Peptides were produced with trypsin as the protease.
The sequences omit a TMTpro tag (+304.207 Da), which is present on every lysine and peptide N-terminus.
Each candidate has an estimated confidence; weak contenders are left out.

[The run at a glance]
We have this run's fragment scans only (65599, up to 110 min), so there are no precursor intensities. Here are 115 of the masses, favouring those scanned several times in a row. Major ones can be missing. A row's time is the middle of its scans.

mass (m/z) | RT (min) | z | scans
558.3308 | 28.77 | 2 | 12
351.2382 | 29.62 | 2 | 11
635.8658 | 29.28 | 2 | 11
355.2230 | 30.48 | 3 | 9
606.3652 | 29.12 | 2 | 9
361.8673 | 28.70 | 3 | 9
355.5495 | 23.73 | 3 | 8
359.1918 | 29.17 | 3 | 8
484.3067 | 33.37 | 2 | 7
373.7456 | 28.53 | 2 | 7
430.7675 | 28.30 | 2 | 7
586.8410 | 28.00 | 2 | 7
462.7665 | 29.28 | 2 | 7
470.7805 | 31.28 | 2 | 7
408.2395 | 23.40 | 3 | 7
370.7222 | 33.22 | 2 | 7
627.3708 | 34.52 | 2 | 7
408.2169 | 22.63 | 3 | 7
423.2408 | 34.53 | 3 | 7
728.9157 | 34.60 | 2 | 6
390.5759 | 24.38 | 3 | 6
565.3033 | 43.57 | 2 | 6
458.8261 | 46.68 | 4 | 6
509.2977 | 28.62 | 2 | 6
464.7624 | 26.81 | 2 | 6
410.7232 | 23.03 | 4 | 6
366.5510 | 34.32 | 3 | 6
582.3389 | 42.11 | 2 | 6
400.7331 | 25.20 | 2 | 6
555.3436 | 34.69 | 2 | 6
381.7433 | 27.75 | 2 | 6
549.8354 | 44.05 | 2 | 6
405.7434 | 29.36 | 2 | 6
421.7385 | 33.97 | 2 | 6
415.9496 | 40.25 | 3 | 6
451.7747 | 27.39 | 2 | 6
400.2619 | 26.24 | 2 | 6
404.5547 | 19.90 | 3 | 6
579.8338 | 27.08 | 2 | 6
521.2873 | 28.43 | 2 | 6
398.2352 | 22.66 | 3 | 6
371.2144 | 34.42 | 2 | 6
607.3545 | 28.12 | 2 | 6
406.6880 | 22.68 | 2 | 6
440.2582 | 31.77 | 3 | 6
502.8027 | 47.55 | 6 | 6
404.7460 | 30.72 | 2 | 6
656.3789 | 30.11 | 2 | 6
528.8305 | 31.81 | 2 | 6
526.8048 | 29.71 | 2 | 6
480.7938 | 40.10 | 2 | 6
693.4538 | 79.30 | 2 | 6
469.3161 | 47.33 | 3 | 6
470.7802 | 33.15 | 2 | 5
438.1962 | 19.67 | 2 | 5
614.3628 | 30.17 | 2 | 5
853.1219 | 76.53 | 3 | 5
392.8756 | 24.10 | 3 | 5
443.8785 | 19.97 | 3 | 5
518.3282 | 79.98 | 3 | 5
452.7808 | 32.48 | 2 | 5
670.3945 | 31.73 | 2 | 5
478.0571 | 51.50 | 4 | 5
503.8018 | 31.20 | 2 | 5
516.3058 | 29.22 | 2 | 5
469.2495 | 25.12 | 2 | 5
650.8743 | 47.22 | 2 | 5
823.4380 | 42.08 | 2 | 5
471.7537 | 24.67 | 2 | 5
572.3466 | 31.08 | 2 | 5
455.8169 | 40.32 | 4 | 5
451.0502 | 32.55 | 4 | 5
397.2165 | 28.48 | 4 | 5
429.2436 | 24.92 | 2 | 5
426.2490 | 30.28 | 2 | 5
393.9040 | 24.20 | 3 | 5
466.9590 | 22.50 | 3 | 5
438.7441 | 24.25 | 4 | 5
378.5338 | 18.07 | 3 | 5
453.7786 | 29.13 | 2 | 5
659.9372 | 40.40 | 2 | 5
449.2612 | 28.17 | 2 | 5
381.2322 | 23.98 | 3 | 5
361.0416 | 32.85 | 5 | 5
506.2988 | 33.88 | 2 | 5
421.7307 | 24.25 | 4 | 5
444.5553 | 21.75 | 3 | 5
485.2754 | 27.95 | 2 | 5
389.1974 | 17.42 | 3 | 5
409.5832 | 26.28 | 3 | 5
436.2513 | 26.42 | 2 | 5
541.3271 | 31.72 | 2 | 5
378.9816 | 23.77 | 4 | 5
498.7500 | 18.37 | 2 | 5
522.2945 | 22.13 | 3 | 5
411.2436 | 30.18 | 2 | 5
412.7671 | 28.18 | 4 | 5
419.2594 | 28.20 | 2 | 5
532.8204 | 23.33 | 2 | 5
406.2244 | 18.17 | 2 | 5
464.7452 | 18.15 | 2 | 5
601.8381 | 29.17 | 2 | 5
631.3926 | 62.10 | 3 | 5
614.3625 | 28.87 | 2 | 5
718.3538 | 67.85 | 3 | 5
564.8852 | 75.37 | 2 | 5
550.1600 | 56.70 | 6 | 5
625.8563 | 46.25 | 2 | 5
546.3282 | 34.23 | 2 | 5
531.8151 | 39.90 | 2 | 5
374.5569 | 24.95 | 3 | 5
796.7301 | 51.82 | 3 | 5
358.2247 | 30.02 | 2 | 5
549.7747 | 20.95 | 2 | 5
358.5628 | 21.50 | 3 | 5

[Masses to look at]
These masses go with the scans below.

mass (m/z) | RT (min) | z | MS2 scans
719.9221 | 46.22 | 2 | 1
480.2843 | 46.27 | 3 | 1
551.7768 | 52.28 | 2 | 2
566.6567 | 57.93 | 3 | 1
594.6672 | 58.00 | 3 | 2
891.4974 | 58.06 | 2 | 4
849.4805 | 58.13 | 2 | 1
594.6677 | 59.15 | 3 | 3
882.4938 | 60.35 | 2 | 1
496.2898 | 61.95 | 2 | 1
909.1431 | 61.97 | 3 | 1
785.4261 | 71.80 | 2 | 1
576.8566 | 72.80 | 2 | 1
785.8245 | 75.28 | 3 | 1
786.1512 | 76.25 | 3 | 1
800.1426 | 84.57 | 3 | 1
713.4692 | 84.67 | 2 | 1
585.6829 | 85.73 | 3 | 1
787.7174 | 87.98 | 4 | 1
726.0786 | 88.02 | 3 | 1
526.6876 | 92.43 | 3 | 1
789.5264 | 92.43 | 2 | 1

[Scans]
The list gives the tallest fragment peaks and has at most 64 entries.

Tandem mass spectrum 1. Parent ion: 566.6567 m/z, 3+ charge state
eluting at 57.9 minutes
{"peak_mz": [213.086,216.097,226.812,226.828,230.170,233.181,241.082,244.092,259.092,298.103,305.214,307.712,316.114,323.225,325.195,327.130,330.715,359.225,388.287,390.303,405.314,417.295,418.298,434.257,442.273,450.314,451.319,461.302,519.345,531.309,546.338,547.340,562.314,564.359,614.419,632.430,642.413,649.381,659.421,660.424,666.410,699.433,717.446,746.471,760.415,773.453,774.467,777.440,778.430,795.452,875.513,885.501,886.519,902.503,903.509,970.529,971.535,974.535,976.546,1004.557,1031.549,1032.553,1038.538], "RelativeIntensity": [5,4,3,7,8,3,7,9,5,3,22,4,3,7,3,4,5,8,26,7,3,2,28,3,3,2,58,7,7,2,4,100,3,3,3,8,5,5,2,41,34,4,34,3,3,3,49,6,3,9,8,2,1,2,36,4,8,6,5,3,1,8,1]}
Suggested sequence: LEIGGEETNK
Match confidence: 99%
Identified fragments: y1 at 451.319 | y3 at 666.410 | y4 at 795.452 | y7 at 1038.538 | b1 at 418.298 | b2 at 547.340 | b3 at 660.424 | b4 at 717.446 | b5 at 774.467 | b6 at 903.509 | b7 at 1032.553 | y3-NH3 at 649.381 | y3-NH3++ at 325.195 | y4-H2O at 777.440 | y4-NH3 at 778.430 | b3-H2O at 642.413 | b4-H2O at 699.433 | b6-H2O at 885.501 | a1 at 390.303 | a2 at 519.345 | a3 at 632.430 | a5 at 746.471 | a6 at 875.513 | a7 at 1004.557 | internal TN at 216.097 | internal EE-H2O at 241.082 | internal GGE at 244.092 | internal EE at 259.092 | internal GEE-H2O at 298.103 | internal GEE at 316.114 | intact tag at 305.214

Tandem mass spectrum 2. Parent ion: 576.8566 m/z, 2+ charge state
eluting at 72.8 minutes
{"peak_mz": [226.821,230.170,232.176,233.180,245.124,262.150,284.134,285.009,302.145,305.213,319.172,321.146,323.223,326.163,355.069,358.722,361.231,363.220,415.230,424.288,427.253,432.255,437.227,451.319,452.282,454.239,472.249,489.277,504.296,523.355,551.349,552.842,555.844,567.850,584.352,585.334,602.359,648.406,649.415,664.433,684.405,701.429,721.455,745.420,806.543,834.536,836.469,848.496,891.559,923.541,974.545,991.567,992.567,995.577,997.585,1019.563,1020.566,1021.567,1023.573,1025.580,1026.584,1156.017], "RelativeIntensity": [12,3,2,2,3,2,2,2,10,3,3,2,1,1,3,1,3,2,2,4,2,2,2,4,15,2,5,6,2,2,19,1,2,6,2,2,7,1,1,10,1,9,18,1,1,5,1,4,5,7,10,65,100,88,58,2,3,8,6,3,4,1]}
Suggested sequence: FVIGLGSR
Match confidence: 99%
Identified fragments: y2 at 262.150 | y3 at 319.172 | y4 at 432.255 | y5 at 489.277 | y6 at 602.359 | y7 at 701.429 | b1 at 452.282 | b2 at 551.349 | b3 at 664.433 | b4 at 721.455 | b5 at 834.536 | b6 at 891.559 | y2-NH3 at 245.124 | y3-NH3 at 302.145 | y4-NH3 at 415.230 | y5-NH3 at 472.249 | y6-H2O at 584.352 | y6-NH3 at 585.334 | y7-NH3 at 684.405 | a1 at 424.288 | a2 at 523.355 | a5 at 806.543 | precursor-H2O++ at 567.850 | intact tag at 305.213

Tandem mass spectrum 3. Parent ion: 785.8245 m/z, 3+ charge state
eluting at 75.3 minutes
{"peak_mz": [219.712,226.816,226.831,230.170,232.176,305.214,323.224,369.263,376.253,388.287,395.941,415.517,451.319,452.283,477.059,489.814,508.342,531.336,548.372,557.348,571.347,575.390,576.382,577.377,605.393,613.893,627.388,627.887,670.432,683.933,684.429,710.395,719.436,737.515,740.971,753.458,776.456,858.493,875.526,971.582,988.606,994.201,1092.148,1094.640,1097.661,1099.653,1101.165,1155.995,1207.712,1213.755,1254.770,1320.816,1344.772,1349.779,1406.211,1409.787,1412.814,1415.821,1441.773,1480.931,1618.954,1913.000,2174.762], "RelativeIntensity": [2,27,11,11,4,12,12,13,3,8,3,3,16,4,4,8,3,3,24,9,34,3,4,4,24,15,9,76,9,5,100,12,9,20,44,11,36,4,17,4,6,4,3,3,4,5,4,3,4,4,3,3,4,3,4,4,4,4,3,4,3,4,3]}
Suggested sequence: KPGSYLLLVGNGPK
Match confidence: 99%
Identified fragments: y1 at 451.319 | y2 at 548.372 | y3 at 605.393 | y4 at 719.436 | y5 at 776.456 | y6 at 875.526 | y7 at 988.606 | y13 at 1618.954 | b1 at 737.515 | b1++ at 369.263 | b4++ at 489.814 | b5++ at 571.347 | b6 at 1254.770 | b6++ at 627.887 | b7++ at 684.429 | b8 at 1480.931 | b8++ at 740.971 | y6-NH3 at 858.493 | y7-NH3 at 971.582 | intact tag at 305.214

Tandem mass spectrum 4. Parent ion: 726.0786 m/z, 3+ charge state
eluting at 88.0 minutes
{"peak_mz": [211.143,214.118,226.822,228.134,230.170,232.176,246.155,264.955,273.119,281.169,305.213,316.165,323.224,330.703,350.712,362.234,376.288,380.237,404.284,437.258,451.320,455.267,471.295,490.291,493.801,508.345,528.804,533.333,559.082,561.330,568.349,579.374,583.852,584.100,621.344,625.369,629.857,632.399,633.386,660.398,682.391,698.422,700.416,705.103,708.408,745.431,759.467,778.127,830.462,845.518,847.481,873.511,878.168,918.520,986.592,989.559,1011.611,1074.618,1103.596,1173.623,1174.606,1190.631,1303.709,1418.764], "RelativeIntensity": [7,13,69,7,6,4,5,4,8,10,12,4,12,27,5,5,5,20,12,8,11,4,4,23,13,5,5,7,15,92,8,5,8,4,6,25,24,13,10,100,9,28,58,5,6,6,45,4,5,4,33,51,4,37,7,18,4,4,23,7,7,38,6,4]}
Suggested sequence: GQAVVNISNAAFPILMAR
Match confidence: 99%
Identified fragments: y2 at 246.155 | y6 at 700.416 | y6++ at 350.712 | y7 at 847.481 | y8 at 918.520 | y9 at 989.559 | y10 at 1103.596 | y11 at 1190.631 | y12 at 1303.709 | b1 at 362.234 | b2 at 490.291 | b3 at 561.330 | b4 at 660.398 | b5 at 759.467 | b6 at 873.511 | b7 at 986.592 | y7-NH3 at 830.462 | a3 at 533.333 | a4 at 632.399 | a6 at 845.518 | internal PI at 211.143 | internal VN at 214.118 | internal NI at 228.134 | internal SNA at 273.119 | internal AFP at 316.165 | internal PILM at 455.267 | internal FPIL at 471.295 | intact tag at 305.213

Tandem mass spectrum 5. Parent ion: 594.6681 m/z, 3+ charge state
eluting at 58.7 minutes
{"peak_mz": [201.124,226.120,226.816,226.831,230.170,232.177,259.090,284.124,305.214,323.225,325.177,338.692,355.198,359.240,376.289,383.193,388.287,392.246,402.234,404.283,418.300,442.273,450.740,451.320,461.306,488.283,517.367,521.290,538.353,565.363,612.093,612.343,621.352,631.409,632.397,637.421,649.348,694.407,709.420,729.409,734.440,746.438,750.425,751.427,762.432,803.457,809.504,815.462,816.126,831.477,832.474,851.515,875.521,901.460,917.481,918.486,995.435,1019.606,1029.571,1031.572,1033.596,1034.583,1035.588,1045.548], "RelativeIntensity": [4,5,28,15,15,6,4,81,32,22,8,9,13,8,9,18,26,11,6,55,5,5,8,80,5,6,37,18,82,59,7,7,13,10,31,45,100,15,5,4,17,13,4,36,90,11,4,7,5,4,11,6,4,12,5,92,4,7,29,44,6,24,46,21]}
Suggested sequence: VLNN(+0.98)GDLGENK
Match confidence: 70%
Other possibilities: VLN(+0.98)NGDLGENK 25%
Identified fragments, assuming the first: y1 at 451.320 | y2 at 565.363 | y3 at 694.407 | y4 at 751.427 | b1 at 404.283 | b2 at 517.367 | b3 at 631.409 | b4 at 746.438 | b5 at 803.457 | b6 at 918.486 | b7 at 1031.572 | b4-NH3 at 729.409 | b6-NH3 at 901.460 | a1 at 376.289 | intact tag at 305.214

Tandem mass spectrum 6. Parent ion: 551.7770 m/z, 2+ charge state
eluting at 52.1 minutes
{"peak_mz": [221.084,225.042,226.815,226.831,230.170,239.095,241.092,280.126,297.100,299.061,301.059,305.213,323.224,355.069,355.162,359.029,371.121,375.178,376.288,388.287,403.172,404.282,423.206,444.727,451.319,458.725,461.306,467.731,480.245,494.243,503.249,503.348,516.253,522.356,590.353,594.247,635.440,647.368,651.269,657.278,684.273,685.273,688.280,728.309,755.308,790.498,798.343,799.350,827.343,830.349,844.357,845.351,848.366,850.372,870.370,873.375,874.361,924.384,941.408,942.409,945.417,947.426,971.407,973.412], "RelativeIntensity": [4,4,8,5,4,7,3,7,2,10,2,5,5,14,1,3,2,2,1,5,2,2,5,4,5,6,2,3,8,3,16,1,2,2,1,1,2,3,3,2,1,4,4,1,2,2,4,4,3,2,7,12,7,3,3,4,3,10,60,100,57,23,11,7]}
Suggested sequence: no peptide assigned

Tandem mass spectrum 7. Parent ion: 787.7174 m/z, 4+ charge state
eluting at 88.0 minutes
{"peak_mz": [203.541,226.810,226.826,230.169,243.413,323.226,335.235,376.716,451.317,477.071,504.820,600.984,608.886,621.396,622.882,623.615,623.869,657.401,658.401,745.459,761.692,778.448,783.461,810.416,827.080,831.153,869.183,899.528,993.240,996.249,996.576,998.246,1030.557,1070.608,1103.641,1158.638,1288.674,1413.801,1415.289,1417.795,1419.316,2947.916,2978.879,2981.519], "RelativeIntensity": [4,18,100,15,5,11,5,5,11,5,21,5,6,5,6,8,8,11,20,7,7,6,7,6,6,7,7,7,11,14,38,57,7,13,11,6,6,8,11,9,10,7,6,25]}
Suggested sequence: KGVDVHALKEQMLELLQQR
Match confidence: 90%
Identified fragments: y5 at 657.401 | y7 at 899.528 | y8 at 1030.557 | y9 at 1158.638 | y15++ at 1070.608 | b4++ at 504.820 | b6++ at 622.882 | b7++ at 658.401 | b14+++ at 831.153 | precursor-NH3++++ at 783.461

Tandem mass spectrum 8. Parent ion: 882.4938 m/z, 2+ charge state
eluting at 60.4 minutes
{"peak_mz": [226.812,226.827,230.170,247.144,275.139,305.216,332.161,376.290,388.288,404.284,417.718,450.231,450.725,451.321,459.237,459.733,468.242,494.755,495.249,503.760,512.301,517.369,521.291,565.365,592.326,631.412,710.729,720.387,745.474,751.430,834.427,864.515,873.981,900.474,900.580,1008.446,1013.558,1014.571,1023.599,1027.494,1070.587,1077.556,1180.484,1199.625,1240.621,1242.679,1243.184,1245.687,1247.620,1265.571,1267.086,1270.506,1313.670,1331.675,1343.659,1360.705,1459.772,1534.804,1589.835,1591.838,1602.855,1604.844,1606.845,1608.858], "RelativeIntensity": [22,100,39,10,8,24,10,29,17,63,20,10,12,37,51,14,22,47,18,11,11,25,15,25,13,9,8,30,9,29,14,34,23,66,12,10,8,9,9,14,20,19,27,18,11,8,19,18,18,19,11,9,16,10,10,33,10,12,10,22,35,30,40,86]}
Suggested sequence: VLNN(-17.03)GDLGENK
Match confidence: 70%
Other possibilities: another sequence or form 30%
Identified fragments: y1 at 451.321 | y2 at 565.365 | y4 at 751.430 | y5 at 864.515 | y9 at 1247.620 | y10 at 1360.705 | b1 at 404.284 | b2 at 517.369 | b3 at 631.412 | b6 at 900.474 | b7 at 1013.558 | b8 at 1070.587 | b9 at 1199.625 | b10 at 1313.670 | a1 at 376.290 | precursor-NH3++ at 873.981 | intact tag at 305.216

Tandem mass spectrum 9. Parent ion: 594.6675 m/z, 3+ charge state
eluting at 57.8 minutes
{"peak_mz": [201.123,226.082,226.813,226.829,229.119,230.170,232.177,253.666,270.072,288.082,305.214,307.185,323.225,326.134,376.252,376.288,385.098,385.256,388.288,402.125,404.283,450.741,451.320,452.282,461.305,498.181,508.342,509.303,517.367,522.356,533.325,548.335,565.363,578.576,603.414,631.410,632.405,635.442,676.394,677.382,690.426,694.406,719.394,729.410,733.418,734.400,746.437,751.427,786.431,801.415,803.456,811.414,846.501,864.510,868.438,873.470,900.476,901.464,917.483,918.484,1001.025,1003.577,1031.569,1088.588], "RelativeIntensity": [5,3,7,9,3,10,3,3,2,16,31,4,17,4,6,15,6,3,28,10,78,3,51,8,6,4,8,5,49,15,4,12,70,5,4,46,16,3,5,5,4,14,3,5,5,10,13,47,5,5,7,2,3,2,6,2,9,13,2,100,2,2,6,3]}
Suggested sequence: VLNN(+0.98)GDLGENK
Match confidence: 95%
Other possibilities: VLN(+0.98)NGDLGENK 5%
Identified fragments, assuming the first: y1 at 451.320 | y2 at 565.363 | y3 at 694.406 | y4 at 751.427 | y5 at 864.510 | b1 at 404.283 | b2 at 517.367 | b3 at 631.410 | b4 at 746.437 | b5 at 803.456 | b6 at 918.484 | b7 at 1031.569 | b8 at 1088.588 | y2-NH3 at 548.335 | y3-H2O at 676.394 | y3-NH3 at 677.382 | y4-H2O at 733.418 | y4-NH3 at 734.400 | y5-H2O at 846.501 | b4-NH3 at 729.410 | b5-NH3 at 786.431 | b6-H2O at 900.476 | b6-NH3 at 901.464 | a1 at 376.288 | a3 at 603.414 | a7 at 1003.577 | internal DL-CO at 201.123 | internal DL at 229.119 | internal N(+0.98)GD at 288.082 | internal NN(+0.98)GD at 402.125 | intact tag at 305.214

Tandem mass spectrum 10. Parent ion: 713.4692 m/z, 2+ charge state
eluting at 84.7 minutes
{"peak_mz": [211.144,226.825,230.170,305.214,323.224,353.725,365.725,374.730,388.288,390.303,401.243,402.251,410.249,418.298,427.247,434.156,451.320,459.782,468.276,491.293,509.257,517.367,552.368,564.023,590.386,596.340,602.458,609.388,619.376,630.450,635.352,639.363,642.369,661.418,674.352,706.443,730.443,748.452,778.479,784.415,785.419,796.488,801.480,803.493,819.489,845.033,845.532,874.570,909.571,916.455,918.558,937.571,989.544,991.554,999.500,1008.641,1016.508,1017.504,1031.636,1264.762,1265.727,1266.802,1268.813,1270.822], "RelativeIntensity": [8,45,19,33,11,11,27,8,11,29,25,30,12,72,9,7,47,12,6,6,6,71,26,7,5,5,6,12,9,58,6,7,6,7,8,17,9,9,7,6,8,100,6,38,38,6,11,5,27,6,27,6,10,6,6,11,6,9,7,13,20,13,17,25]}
Suggested sequence: IVLPFTK
Match confidence: 95%
Identified fragments: y1 at 451.320 | y2 at 552.368 | y4 at 796.488 | y5 at 909.571 | y6 at 1008.641 | b1 at 418.298 | b2 at 517.367 | b3 at 630.450 | b5 at 874.570 | y4-H2O at 778.479 | a1 at 390.303 | a3 at 602.458 | internal LP at 211.144 | intact tag at 305.214
Likely interfering peptide: IATASAVLASFPPGTK (3+), giving b3 at 590.386 | y3 at 609.388 | b4 at 661.418 | y4 at 706.443 | b5 at 748.452 | y5 at 803.493 | b6 at 819.489 | b7 at 918.558 | b8 at 1031.636

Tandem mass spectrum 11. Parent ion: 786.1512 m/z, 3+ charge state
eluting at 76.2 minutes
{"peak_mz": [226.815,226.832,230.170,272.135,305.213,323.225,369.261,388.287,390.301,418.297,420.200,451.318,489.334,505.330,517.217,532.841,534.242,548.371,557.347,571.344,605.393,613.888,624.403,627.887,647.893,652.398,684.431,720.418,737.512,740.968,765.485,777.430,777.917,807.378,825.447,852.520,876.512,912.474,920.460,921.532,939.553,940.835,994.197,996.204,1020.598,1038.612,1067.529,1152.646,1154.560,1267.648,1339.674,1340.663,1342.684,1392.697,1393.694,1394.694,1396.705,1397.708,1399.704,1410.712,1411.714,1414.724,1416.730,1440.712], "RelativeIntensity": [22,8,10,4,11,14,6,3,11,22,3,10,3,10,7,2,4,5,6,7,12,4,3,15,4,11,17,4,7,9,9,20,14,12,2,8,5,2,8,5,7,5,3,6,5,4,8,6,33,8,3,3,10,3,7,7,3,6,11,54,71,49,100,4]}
Against scan 3, this peptide measures about 0.98 Da heavier. Recurring here: scan 3's b1++, b5++, b6++, b7++, b8++, y1, y2 and y3. Moved by the same mass: scan 3's y4 to 720.418, y5 to 777.430, y6 to 876.512.
Suggested sequence: KPGSYLLLVGN(+0.98)GPK
Match confidence: 99%
Identified fragments: y1 at 451.318 | y2 at 548.371 | y3 at 605.393 | y4 at 720.418 | y5 at 777.430 | y6 at 876.512 | b1 at 737.512 | b1++ at 369.261 | b5++ at 571.344 | b6++ at 627.887 | b7++ at 684.431 | b8++ at 740.968 | intact tag at 305.213

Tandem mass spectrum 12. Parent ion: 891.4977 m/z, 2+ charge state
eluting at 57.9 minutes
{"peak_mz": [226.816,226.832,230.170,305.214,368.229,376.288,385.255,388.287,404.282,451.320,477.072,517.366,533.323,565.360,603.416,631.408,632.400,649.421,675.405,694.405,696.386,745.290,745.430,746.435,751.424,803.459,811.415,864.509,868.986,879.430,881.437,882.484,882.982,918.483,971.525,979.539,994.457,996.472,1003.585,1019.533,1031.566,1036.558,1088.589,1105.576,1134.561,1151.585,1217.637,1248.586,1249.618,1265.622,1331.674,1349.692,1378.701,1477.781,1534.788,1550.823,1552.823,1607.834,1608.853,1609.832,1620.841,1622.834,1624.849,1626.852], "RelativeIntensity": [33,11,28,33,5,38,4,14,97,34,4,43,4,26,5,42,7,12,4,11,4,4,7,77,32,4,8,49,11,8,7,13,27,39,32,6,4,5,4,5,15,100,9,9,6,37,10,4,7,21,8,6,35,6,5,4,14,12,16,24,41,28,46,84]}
The same neutral mass as scan 9, at another charge and at about the same time. The peaks in common include that scan's b6, b7, b8, y1, y2, y3, y4 and y5.
Suggested sequence: VLNN(+0.98)GDLGENK
Match confidence: 99%
Identified fragments: y1 at 451.320 | y2 at 565.360 | y3 at 694.405 | y4 at 751.424 | y5 at 864.509 | y6 at 979.539 | y7 at 1036.558 | y8 at 1151.585 | y9 at 1265.622 | y10 at 1378.701 | b1 at 404.282 | b2 at 517.366 | b3 at 631.408 | b4 at 746.435 | b5 at 803.459 | b6 at 918.483 | b7 at 1031.566 | b8 at 1088.589 | b9 at 1217.637 | b10 at 1331.674 | y7-NH3 at 1019.533 | y8-NH3 at 1134.561 | a1 at 376.288 | a3 at 603.416 | precursor-H2O++ at 882.484 | precursor-NH3++ at 882.982 | intact tag at 305.214

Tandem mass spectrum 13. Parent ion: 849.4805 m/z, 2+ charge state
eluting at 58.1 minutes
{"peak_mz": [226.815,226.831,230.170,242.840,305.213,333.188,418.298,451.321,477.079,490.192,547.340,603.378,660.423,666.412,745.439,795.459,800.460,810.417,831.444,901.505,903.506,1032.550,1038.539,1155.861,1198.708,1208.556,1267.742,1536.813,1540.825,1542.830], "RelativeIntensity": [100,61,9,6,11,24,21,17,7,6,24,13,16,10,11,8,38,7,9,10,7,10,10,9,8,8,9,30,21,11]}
Same neutral mass as scan 1, at another charge and at about the same time. Recurring here: scan 1's b2, b3, b6, b7, y1, y3, y4 and y7.
Suggested sequence: LEIGGEETNK
Match confidence: 99%
Identified fragments: y1 at 451.321 | y3 at 666.412 | y4 at 795.459 | y7 at 1038.539 | b1 at 418.298 | b2 at 547.340 | b3 at 660.423 | b6 at 903.506 | b7 at 1032.550 | intact tag at 305.213

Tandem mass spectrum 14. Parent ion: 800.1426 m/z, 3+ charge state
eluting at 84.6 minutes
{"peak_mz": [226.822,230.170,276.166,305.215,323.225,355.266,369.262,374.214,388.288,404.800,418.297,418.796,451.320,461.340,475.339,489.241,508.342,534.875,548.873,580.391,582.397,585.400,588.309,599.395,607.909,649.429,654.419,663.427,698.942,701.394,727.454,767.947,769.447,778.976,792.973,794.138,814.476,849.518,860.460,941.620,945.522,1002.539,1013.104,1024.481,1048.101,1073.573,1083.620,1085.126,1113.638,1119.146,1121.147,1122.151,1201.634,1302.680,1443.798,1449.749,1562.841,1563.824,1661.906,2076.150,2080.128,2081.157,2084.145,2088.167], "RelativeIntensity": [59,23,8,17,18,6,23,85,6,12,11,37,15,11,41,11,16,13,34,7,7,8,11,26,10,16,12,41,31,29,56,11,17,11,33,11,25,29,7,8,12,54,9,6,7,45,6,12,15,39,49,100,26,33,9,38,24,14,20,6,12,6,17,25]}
Suggested sequence: KVLFTQAGMLLVDQAR
Match confidence: 99%
Identified fragments: y3 at 374.214 | y4 at 489.241 | y5 at 588.309 | y6 at 701.394 | y7 at 814.476 | y8 at 945.522 | y9 at 1002.539 | y10 at 1073.573 | y11 at 1201.634 | y12 at 1302.680 | y13 at 1449.749 | y14 at 1562.841 | y15 at 1661.906 | b1++ at 369.262 | b2++ at 418.796 | b3++ at 475.339 | b4++ at 548.873 | b5++ at 599.395 | b6++ at 663.427 | b7++ at 698.942 | b8++ at 727.454 | b9++ at 792.973 | b10++ at 849.518 | b13++ at 1013.104 | b6-H2O++ at 654.419 | precursor-H2O+++ at 794.138 | intact tag at 305.215

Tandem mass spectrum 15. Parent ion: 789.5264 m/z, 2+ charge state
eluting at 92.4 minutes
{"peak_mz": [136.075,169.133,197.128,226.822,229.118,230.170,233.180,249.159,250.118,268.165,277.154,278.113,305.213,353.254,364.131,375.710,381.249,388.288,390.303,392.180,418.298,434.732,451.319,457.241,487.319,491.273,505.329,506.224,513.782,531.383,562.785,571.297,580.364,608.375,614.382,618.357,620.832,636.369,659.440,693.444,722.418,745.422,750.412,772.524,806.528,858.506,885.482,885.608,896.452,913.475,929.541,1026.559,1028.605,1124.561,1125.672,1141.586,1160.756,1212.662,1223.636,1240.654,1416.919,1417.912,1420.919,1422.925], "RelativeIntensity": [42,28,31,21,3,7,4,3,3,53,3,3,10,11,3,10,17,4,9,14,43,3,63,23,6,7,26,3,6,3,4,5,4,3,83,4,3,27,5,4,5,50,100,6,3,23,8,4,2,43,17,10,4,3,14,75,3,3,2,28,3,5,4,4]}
Suggested sequence: ILQLLIEK
Match confidence: 90%
Identified fragments: y1 at 451.319 | y2 at 580.364 | y3 at 693.444 | y4 at 806.528 | y7 at 1160.756 | b1 at 418.298 | b2 at 531.383 | b3 at 659.440 | b4 at 772.524 | b5 at 885.608 | a1 at 390.303 | intact tag at 305.213
Likely interfering peptide: ISMNYLDVPVALMYK (3+), giving b2 at 505.329 | y2 at 614.382 | b3 at 636.369 | y3 at 745.422 | b4 at 750.412 | y4 at 858.506 | b5 at 913.475 | y5 at 929.541 | b6 at 1026.559 | y6 at 1028.605 | y7 at 1125.672 | b7 at 1141.586 | b8 at 1240.654

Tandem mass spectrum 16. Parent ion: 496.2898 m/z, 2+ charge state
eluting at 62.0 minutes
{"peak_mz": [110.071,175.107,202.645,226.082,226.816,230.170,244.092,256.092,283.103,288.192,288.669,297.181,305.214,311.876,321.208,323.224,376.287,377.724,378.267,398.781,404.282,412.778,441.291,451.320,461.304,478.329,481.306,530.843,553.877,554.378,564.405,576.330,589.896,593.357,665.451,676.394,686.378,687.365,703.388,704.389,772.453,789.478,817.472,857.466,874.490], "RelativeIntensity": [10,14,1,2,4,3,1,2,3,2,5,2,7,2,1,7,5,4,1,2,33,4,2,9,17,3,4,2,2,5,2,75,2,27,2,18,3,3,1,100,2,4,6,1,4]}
Suggested sequence: VGDQLGV
Match confidence: 99%
Identified fragments: y2 at 175.107 | y3 at 288.192 | b1 at 404.282 | b2 at 461.304 | b3 at 576.330 | b4 at 704.389 | b5 at 817.472 | b6 at 874.490 | b4-H2O at 686.378 | b4-NH3 at 687.365 | b6-NH3 at 857.466 | a1 at 376.287 | a4 at 676.394 | a5 at 789.478 | internal DQ at 244.092 | intact tag at 305.214

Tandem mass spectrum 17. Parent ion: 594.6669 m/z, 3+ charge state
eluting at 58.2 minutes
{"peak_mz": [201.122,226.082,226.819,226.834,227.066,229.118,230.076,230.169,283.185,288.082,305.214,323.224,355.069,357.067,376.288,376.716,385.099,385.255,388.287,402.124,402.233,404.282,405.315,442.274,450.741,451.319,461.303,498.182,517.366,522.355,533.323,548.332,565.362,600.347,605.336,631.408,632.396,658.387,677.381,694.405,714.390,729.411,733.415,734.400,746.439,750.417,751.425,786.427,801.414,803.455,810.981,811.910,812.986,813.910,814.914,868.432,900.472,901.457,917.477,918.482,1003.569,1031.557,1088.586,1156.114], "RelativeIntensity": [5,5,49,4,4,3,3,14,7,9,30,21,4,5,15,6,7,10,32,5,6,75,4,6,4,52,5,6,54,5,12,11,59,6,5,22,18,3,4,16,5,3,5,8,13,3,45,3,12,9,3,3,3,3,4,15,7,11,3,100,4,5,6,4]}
Same precursor as scan 9 and at about the same time. Shared peaks include scan 9's b5, b6, b7, b8, y1, y2, y3 and y4.
Suggested sequence: VLNN(+0.98)GDLGENK
Match confidence: 85%
Other possibilities: VLN(+0.98)NGDLGENK 15%
Identified fragments, assuming the first: y1 at 451.319 | y2 at 565.362 | y2++ at 283.185 | y3 at 694.405 | y4 at 751.425 | b1 at 404.282 | b2 at 517.366 | b3 at 631.408 | b4 at 746.439 | b5 at 803.455 | b6 at 918.482 | b7 at 1031.557 | b8 at 1088.586 | y2-NH3 at 548.332 | y3-NH3 at 677.381 | y4-H2O at 733.415 | y4-NH3 at 734.400 | b4-NH3 at 729.411 | b5-NH3 at 786.427 | b6-H2O at 900.472 | b6-NH3 at 901.457 | a1 at 376.288 | a7 at 1003.569 | internal DL-CO at 201.122 | internal DL at 229.118 | internal NN(+0.98) at 230.076 | internal N(+0.98)GD at 288.082 | internal NN(+0.98)GD at 402.124 | intact tag at 305.214

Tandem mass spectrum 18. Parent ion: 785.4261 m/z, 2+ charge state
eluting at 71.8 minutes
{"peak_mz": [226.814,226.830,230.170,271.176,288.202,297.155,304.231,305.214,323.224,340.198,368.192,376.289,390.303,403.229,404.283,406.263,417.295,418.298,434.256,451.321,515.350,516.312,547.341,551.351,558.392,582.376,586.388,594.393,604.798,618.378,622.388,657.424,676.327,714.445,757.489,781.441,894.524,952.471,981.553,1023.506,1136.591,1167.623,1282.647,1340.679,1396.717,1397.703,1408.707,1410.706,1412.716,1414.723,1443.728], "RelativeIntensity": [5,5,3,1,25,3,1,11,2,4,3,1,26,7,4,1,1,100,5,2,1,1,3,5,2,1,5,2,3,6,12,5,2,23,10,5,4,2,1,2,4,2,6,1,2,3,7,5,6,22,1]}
Suggested sequence: ELAYLSADDLR
Match confidence: 99%
Identified fragments: y2 at 288.202 | y3 at 403.229 | y6 at 676.327 | y8 at 952.471 | y9 at 1023.506 | y10 at 1136.591 | b1 at 434.256 | b2 at 547.341 | b3 at 618.378 | b4 at 781.441 | b5 at 894.524 | b6 at 981.553 | b8 at 1167.623 | b9 at 1282.647 | y2-NH3 at 271.176 | a1 at 406.263 | intact tag at 305.214

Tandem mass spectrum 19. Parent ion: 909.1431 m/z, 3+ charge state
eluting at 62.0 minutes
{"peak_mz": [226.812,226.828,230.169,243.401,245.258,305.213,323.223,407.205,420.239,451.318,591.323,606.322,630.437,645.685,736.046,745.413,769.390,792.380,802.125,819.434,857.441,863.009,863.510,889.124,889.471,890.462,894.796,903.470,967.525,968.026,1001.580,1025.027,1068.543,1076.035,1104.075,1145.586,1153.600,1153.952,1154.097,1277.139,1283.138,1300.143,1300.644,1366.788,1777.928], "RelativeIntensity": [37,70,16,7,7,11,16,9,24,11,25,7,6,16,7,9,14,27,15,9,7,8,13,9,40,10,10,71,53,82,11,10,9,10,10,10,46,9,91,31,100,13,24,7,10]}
Suggested sequence: DWADRPGEENKVEAITMR
Match confidence: 90%
Identified fragments: y3 at 407.205 | y5 at 591.323 | y7 at 819.434 | y13 at 1777.928 | y13++ at 889.471 | y14++ at 967.525 | y15++ at 1025.027 | y17++ at 1153.600 | b1 at 420.239 | b2 at 606.322 | b4 at 792.380 | precursor-NH3+++ at 903.470 | intact tag at 305.213 | y14++ isotope at 968.026 | y17++ isotope at 1154.097

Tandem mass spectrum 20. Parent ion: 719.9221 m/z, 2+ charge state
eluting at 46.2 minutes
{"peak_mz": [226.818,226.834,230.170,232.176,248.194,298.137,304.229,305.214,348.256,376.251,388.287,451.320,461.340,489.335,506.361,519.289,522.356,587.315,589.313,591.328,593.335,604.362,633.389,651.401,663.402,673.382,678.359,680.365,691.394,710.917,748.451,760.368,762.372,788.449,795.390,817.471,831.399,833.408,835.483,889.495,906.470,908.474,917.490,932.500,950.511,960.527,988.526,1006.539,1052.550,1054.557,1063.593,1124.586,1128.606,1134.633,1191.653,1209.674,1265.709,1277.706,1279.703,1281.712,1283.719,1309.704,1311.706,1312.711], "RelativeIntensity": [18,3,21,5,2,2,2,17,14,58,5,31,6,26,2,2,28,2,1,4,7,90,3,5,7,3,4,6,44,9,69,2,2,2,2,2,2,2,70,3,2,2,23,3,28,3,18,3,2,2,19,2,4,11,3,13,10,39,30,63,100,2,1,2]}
Suggested sequence: AIDSPEAK
Match confidence: 99%
Identified fragments: y1 at 451.320 | y2 at 522.356 | y3 at 651.401 | y4 at 748.451 | y5 at 835.483 | y6 at 950.511 | y7 at 1063.593 | b1 at 376.251 | b2 at 489.335 | b3 at 604.362 | b4 at 691.394 | b5 at 788.449 | b6 at 917.490 | b7 at 988.526 | y3-H2O at 633.389 | y5-H2O at 817.471 | y6-H2O at 932.500 | b4-H2O at 673.382 | a1 at 348.256 | a2 at 461.340 | a4 at 663.402 | a6 at 889.495 | a7 at 960.527 | precursor-H2O++ at 710.917 | internal PEA at 298.137 | intact tag at 305.214

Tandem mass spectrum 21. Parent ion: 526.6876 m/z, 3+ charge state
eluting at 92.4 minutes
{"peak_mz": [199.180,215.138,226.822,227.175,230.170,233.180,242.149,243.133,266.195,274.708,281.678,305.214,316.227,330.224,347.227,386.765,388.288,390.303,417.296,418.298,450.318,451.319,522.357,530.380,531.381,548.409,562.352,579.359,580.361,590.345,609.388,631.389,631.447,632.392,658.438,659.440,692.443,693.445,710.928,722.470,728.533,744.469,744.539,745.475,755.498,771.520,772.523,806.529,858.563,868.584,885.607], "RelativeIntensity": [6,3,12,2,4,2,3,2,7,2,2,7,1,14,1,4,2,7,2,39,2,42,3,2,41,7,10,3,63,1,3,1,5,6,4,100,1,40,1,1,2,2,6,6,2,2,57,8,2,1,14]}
Same neutral mass as scan 15, in a different charge state and at about the same time. The peaks in common include that scan's b2, b3, b4, b5, y1, y2, y3 and y4.
Suggested sequence: ILQLLIEK
Match confidence: 99%
Identified fragments: y1 at 451.319 | y2 at 580.361 | y3 at 693.445 | y3++ at 347.227 | y4 at 806.529 | b1 at 418.298 | b2 at 531.381 | b3 at 659.440 | b4 at 772.523 | b5 at 885.607 | y2-H2O at 562.352 | y2-H2O++ at 281.678 | b4-NH3 at 755.498 | b5-NH3 at 868.584 | a1 at 390.303 | a3 at 631.447 | internal LL-CO at 199.180 | internal IE-CO at 215.138 | internal LL at 227.175 | internal LQ at 242.149 | internal IE at 243.133 | intact tag at 305.214
Likely interfering peptide: LVDLILSAK (3+), giving y2 at 522.357 | y3 at 609.388 | b3 at 632.392 | y4 at 722.470 | b4 at 745.475 | b5 at 858.563

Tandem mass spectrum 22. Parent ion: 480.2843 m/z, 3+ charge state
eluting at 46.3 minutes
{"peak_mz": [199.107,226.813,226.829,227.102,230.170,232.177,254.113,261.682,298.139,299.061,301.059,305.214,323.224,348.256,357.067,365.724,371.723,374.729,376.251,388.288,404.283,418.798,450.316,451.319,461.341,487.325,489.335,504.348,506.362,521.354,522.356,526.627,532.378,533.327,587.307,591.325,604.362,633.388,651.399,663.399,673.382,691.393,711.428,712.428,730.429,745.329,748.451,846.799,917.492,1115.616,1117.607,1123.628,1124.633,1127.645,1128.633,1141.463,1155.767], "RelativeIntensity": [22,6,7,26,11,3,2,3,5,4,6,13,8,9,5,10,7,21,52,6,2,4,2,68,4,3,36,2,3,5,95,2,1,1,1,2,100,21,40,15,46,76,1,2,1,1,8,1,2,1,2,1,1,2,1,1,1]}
Same neutral mass as scan 20, at another charge and at about the same time. The peaks in common include scan 20's b2, b3, b4, b6, y1, y2, y3 and y4.
Suggested sequence: AIDSPEAK
Match confidence: 99%
Identified fragments: y1 at 451.319 | y2 at 522.356 | y2++ at 261.682 | y3 at 651.399 | y4 at 748.451 | y4++ at 374.729 | b1 at 376.251 | b2 at 489.335 | b3 at 604.362 | b4 at 691.393 | b6 at 917.492 | y2-H2O at 504.348 | y3-H2O at 633.388 | y4-H2O++ at 365.724 | b4-H2O at 673.382 | a1 at 348.256 | a2 at 461.341 | a4 at 663.399 | internal PE-CO at 199.107 | internal PE at 227.102 | internal PEA at 298.139 | intact tag at 305.214

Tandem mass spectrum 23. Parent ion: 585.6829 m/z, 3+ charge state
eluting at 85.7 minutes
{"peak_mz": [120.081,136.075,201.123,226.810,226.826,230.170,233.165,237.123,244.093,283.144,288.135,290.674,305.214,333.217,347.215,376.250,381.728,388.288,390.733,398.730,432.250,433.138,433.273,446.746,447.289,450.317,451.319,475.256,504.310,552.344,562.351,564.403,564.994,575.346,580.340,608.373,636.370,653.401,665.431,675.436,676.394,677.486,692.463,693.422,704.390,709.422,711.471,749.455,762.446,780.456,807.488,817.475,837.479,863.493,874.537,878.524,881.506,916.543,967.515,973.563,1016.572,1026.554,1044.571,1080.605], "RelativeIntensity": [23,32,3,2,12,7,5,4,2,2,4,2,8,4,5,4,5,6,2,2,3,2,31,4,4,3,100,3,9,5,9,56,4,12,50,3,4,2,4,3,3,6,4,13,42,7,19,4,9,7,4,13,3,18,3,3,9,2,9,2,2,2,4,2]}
Suggested sequence: QFISTYFLK
Match confidence: 99%
Identified fragments: y1 at 451.319 | y2 at 564.403 | y3 at 711.471 | y4 at 874.537 | b1 at 433.273 | b2 at 580.340 | b3 at 693.422 | b4 at 780.456 | b5 at 881.506 | b6 at 1044.571 | b3-NH3 at 676.394 | b4-H2O at 762.446 | b5-H2O at 863.493 | b6-H2O at 1026.554 | a2 at 552.344 | a3 at 665.431 | a6 at 1016.572 | internal IS at 201.123 | F immonium at 120.081 | Y immonium at 136.075 | intact tag at 305.214
Likely interfering peptide: AAGAELVGMEDLADQIK (4+), giving b2 at 447.289 | b3 at 504.310 | b4 at 575.346 | y3 at 692.463 | b5 at 704.390 | y4 at 807.488 | b6 at 817.475 | y5 at 878.524 | b7 at 916.543 | b8 at 973.563

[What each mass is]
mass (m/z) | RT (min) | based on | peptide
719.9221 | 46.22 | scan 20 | AIDSPEAK
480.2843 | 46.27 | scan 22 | AIDSPEAK
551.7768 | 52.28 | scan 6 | unknown
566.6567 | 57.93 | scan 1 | LEIGGEETNK
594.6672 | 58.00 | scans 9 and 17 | VLNN(+0.98)GDLGENK (site uncertain)
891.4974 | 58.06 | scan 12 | VLNN(+0.98)GDLGENK
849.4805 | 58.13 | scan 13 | LEIGGEETNK
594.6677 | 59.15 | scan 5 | VLNN(+0.98)GDLGENK (site uncertain)
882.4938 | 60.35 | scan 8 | VLNN(-17.03)GDLGENK (uncertain)
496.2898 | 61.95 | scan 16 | VGDQLGV
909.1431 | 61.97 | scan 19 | DWADRPGEENKVEAITMR
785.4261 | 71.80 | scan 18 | ELAYLSADDLR
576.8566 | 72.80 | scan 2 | FVIGLGSR
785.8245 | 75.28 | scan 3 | KPGSYLLLVGNGPK
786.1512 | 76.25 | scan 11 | KPGSYLLLVGN(+0.98)GPK
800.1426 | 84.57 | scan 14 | KVLFTQAGMLLVDQAR
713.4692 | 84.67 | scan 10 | IVLPFTK
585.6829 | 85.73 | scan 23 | QFISTYFLK
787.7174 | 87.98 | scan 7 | KGVDVHALKEQMLELLQQR
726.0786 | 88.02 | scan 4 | GQAVVNISNAAFPILMAR
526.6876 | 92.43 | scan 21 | ILQLLIEK
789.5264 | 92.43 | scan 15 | ILQLLIEK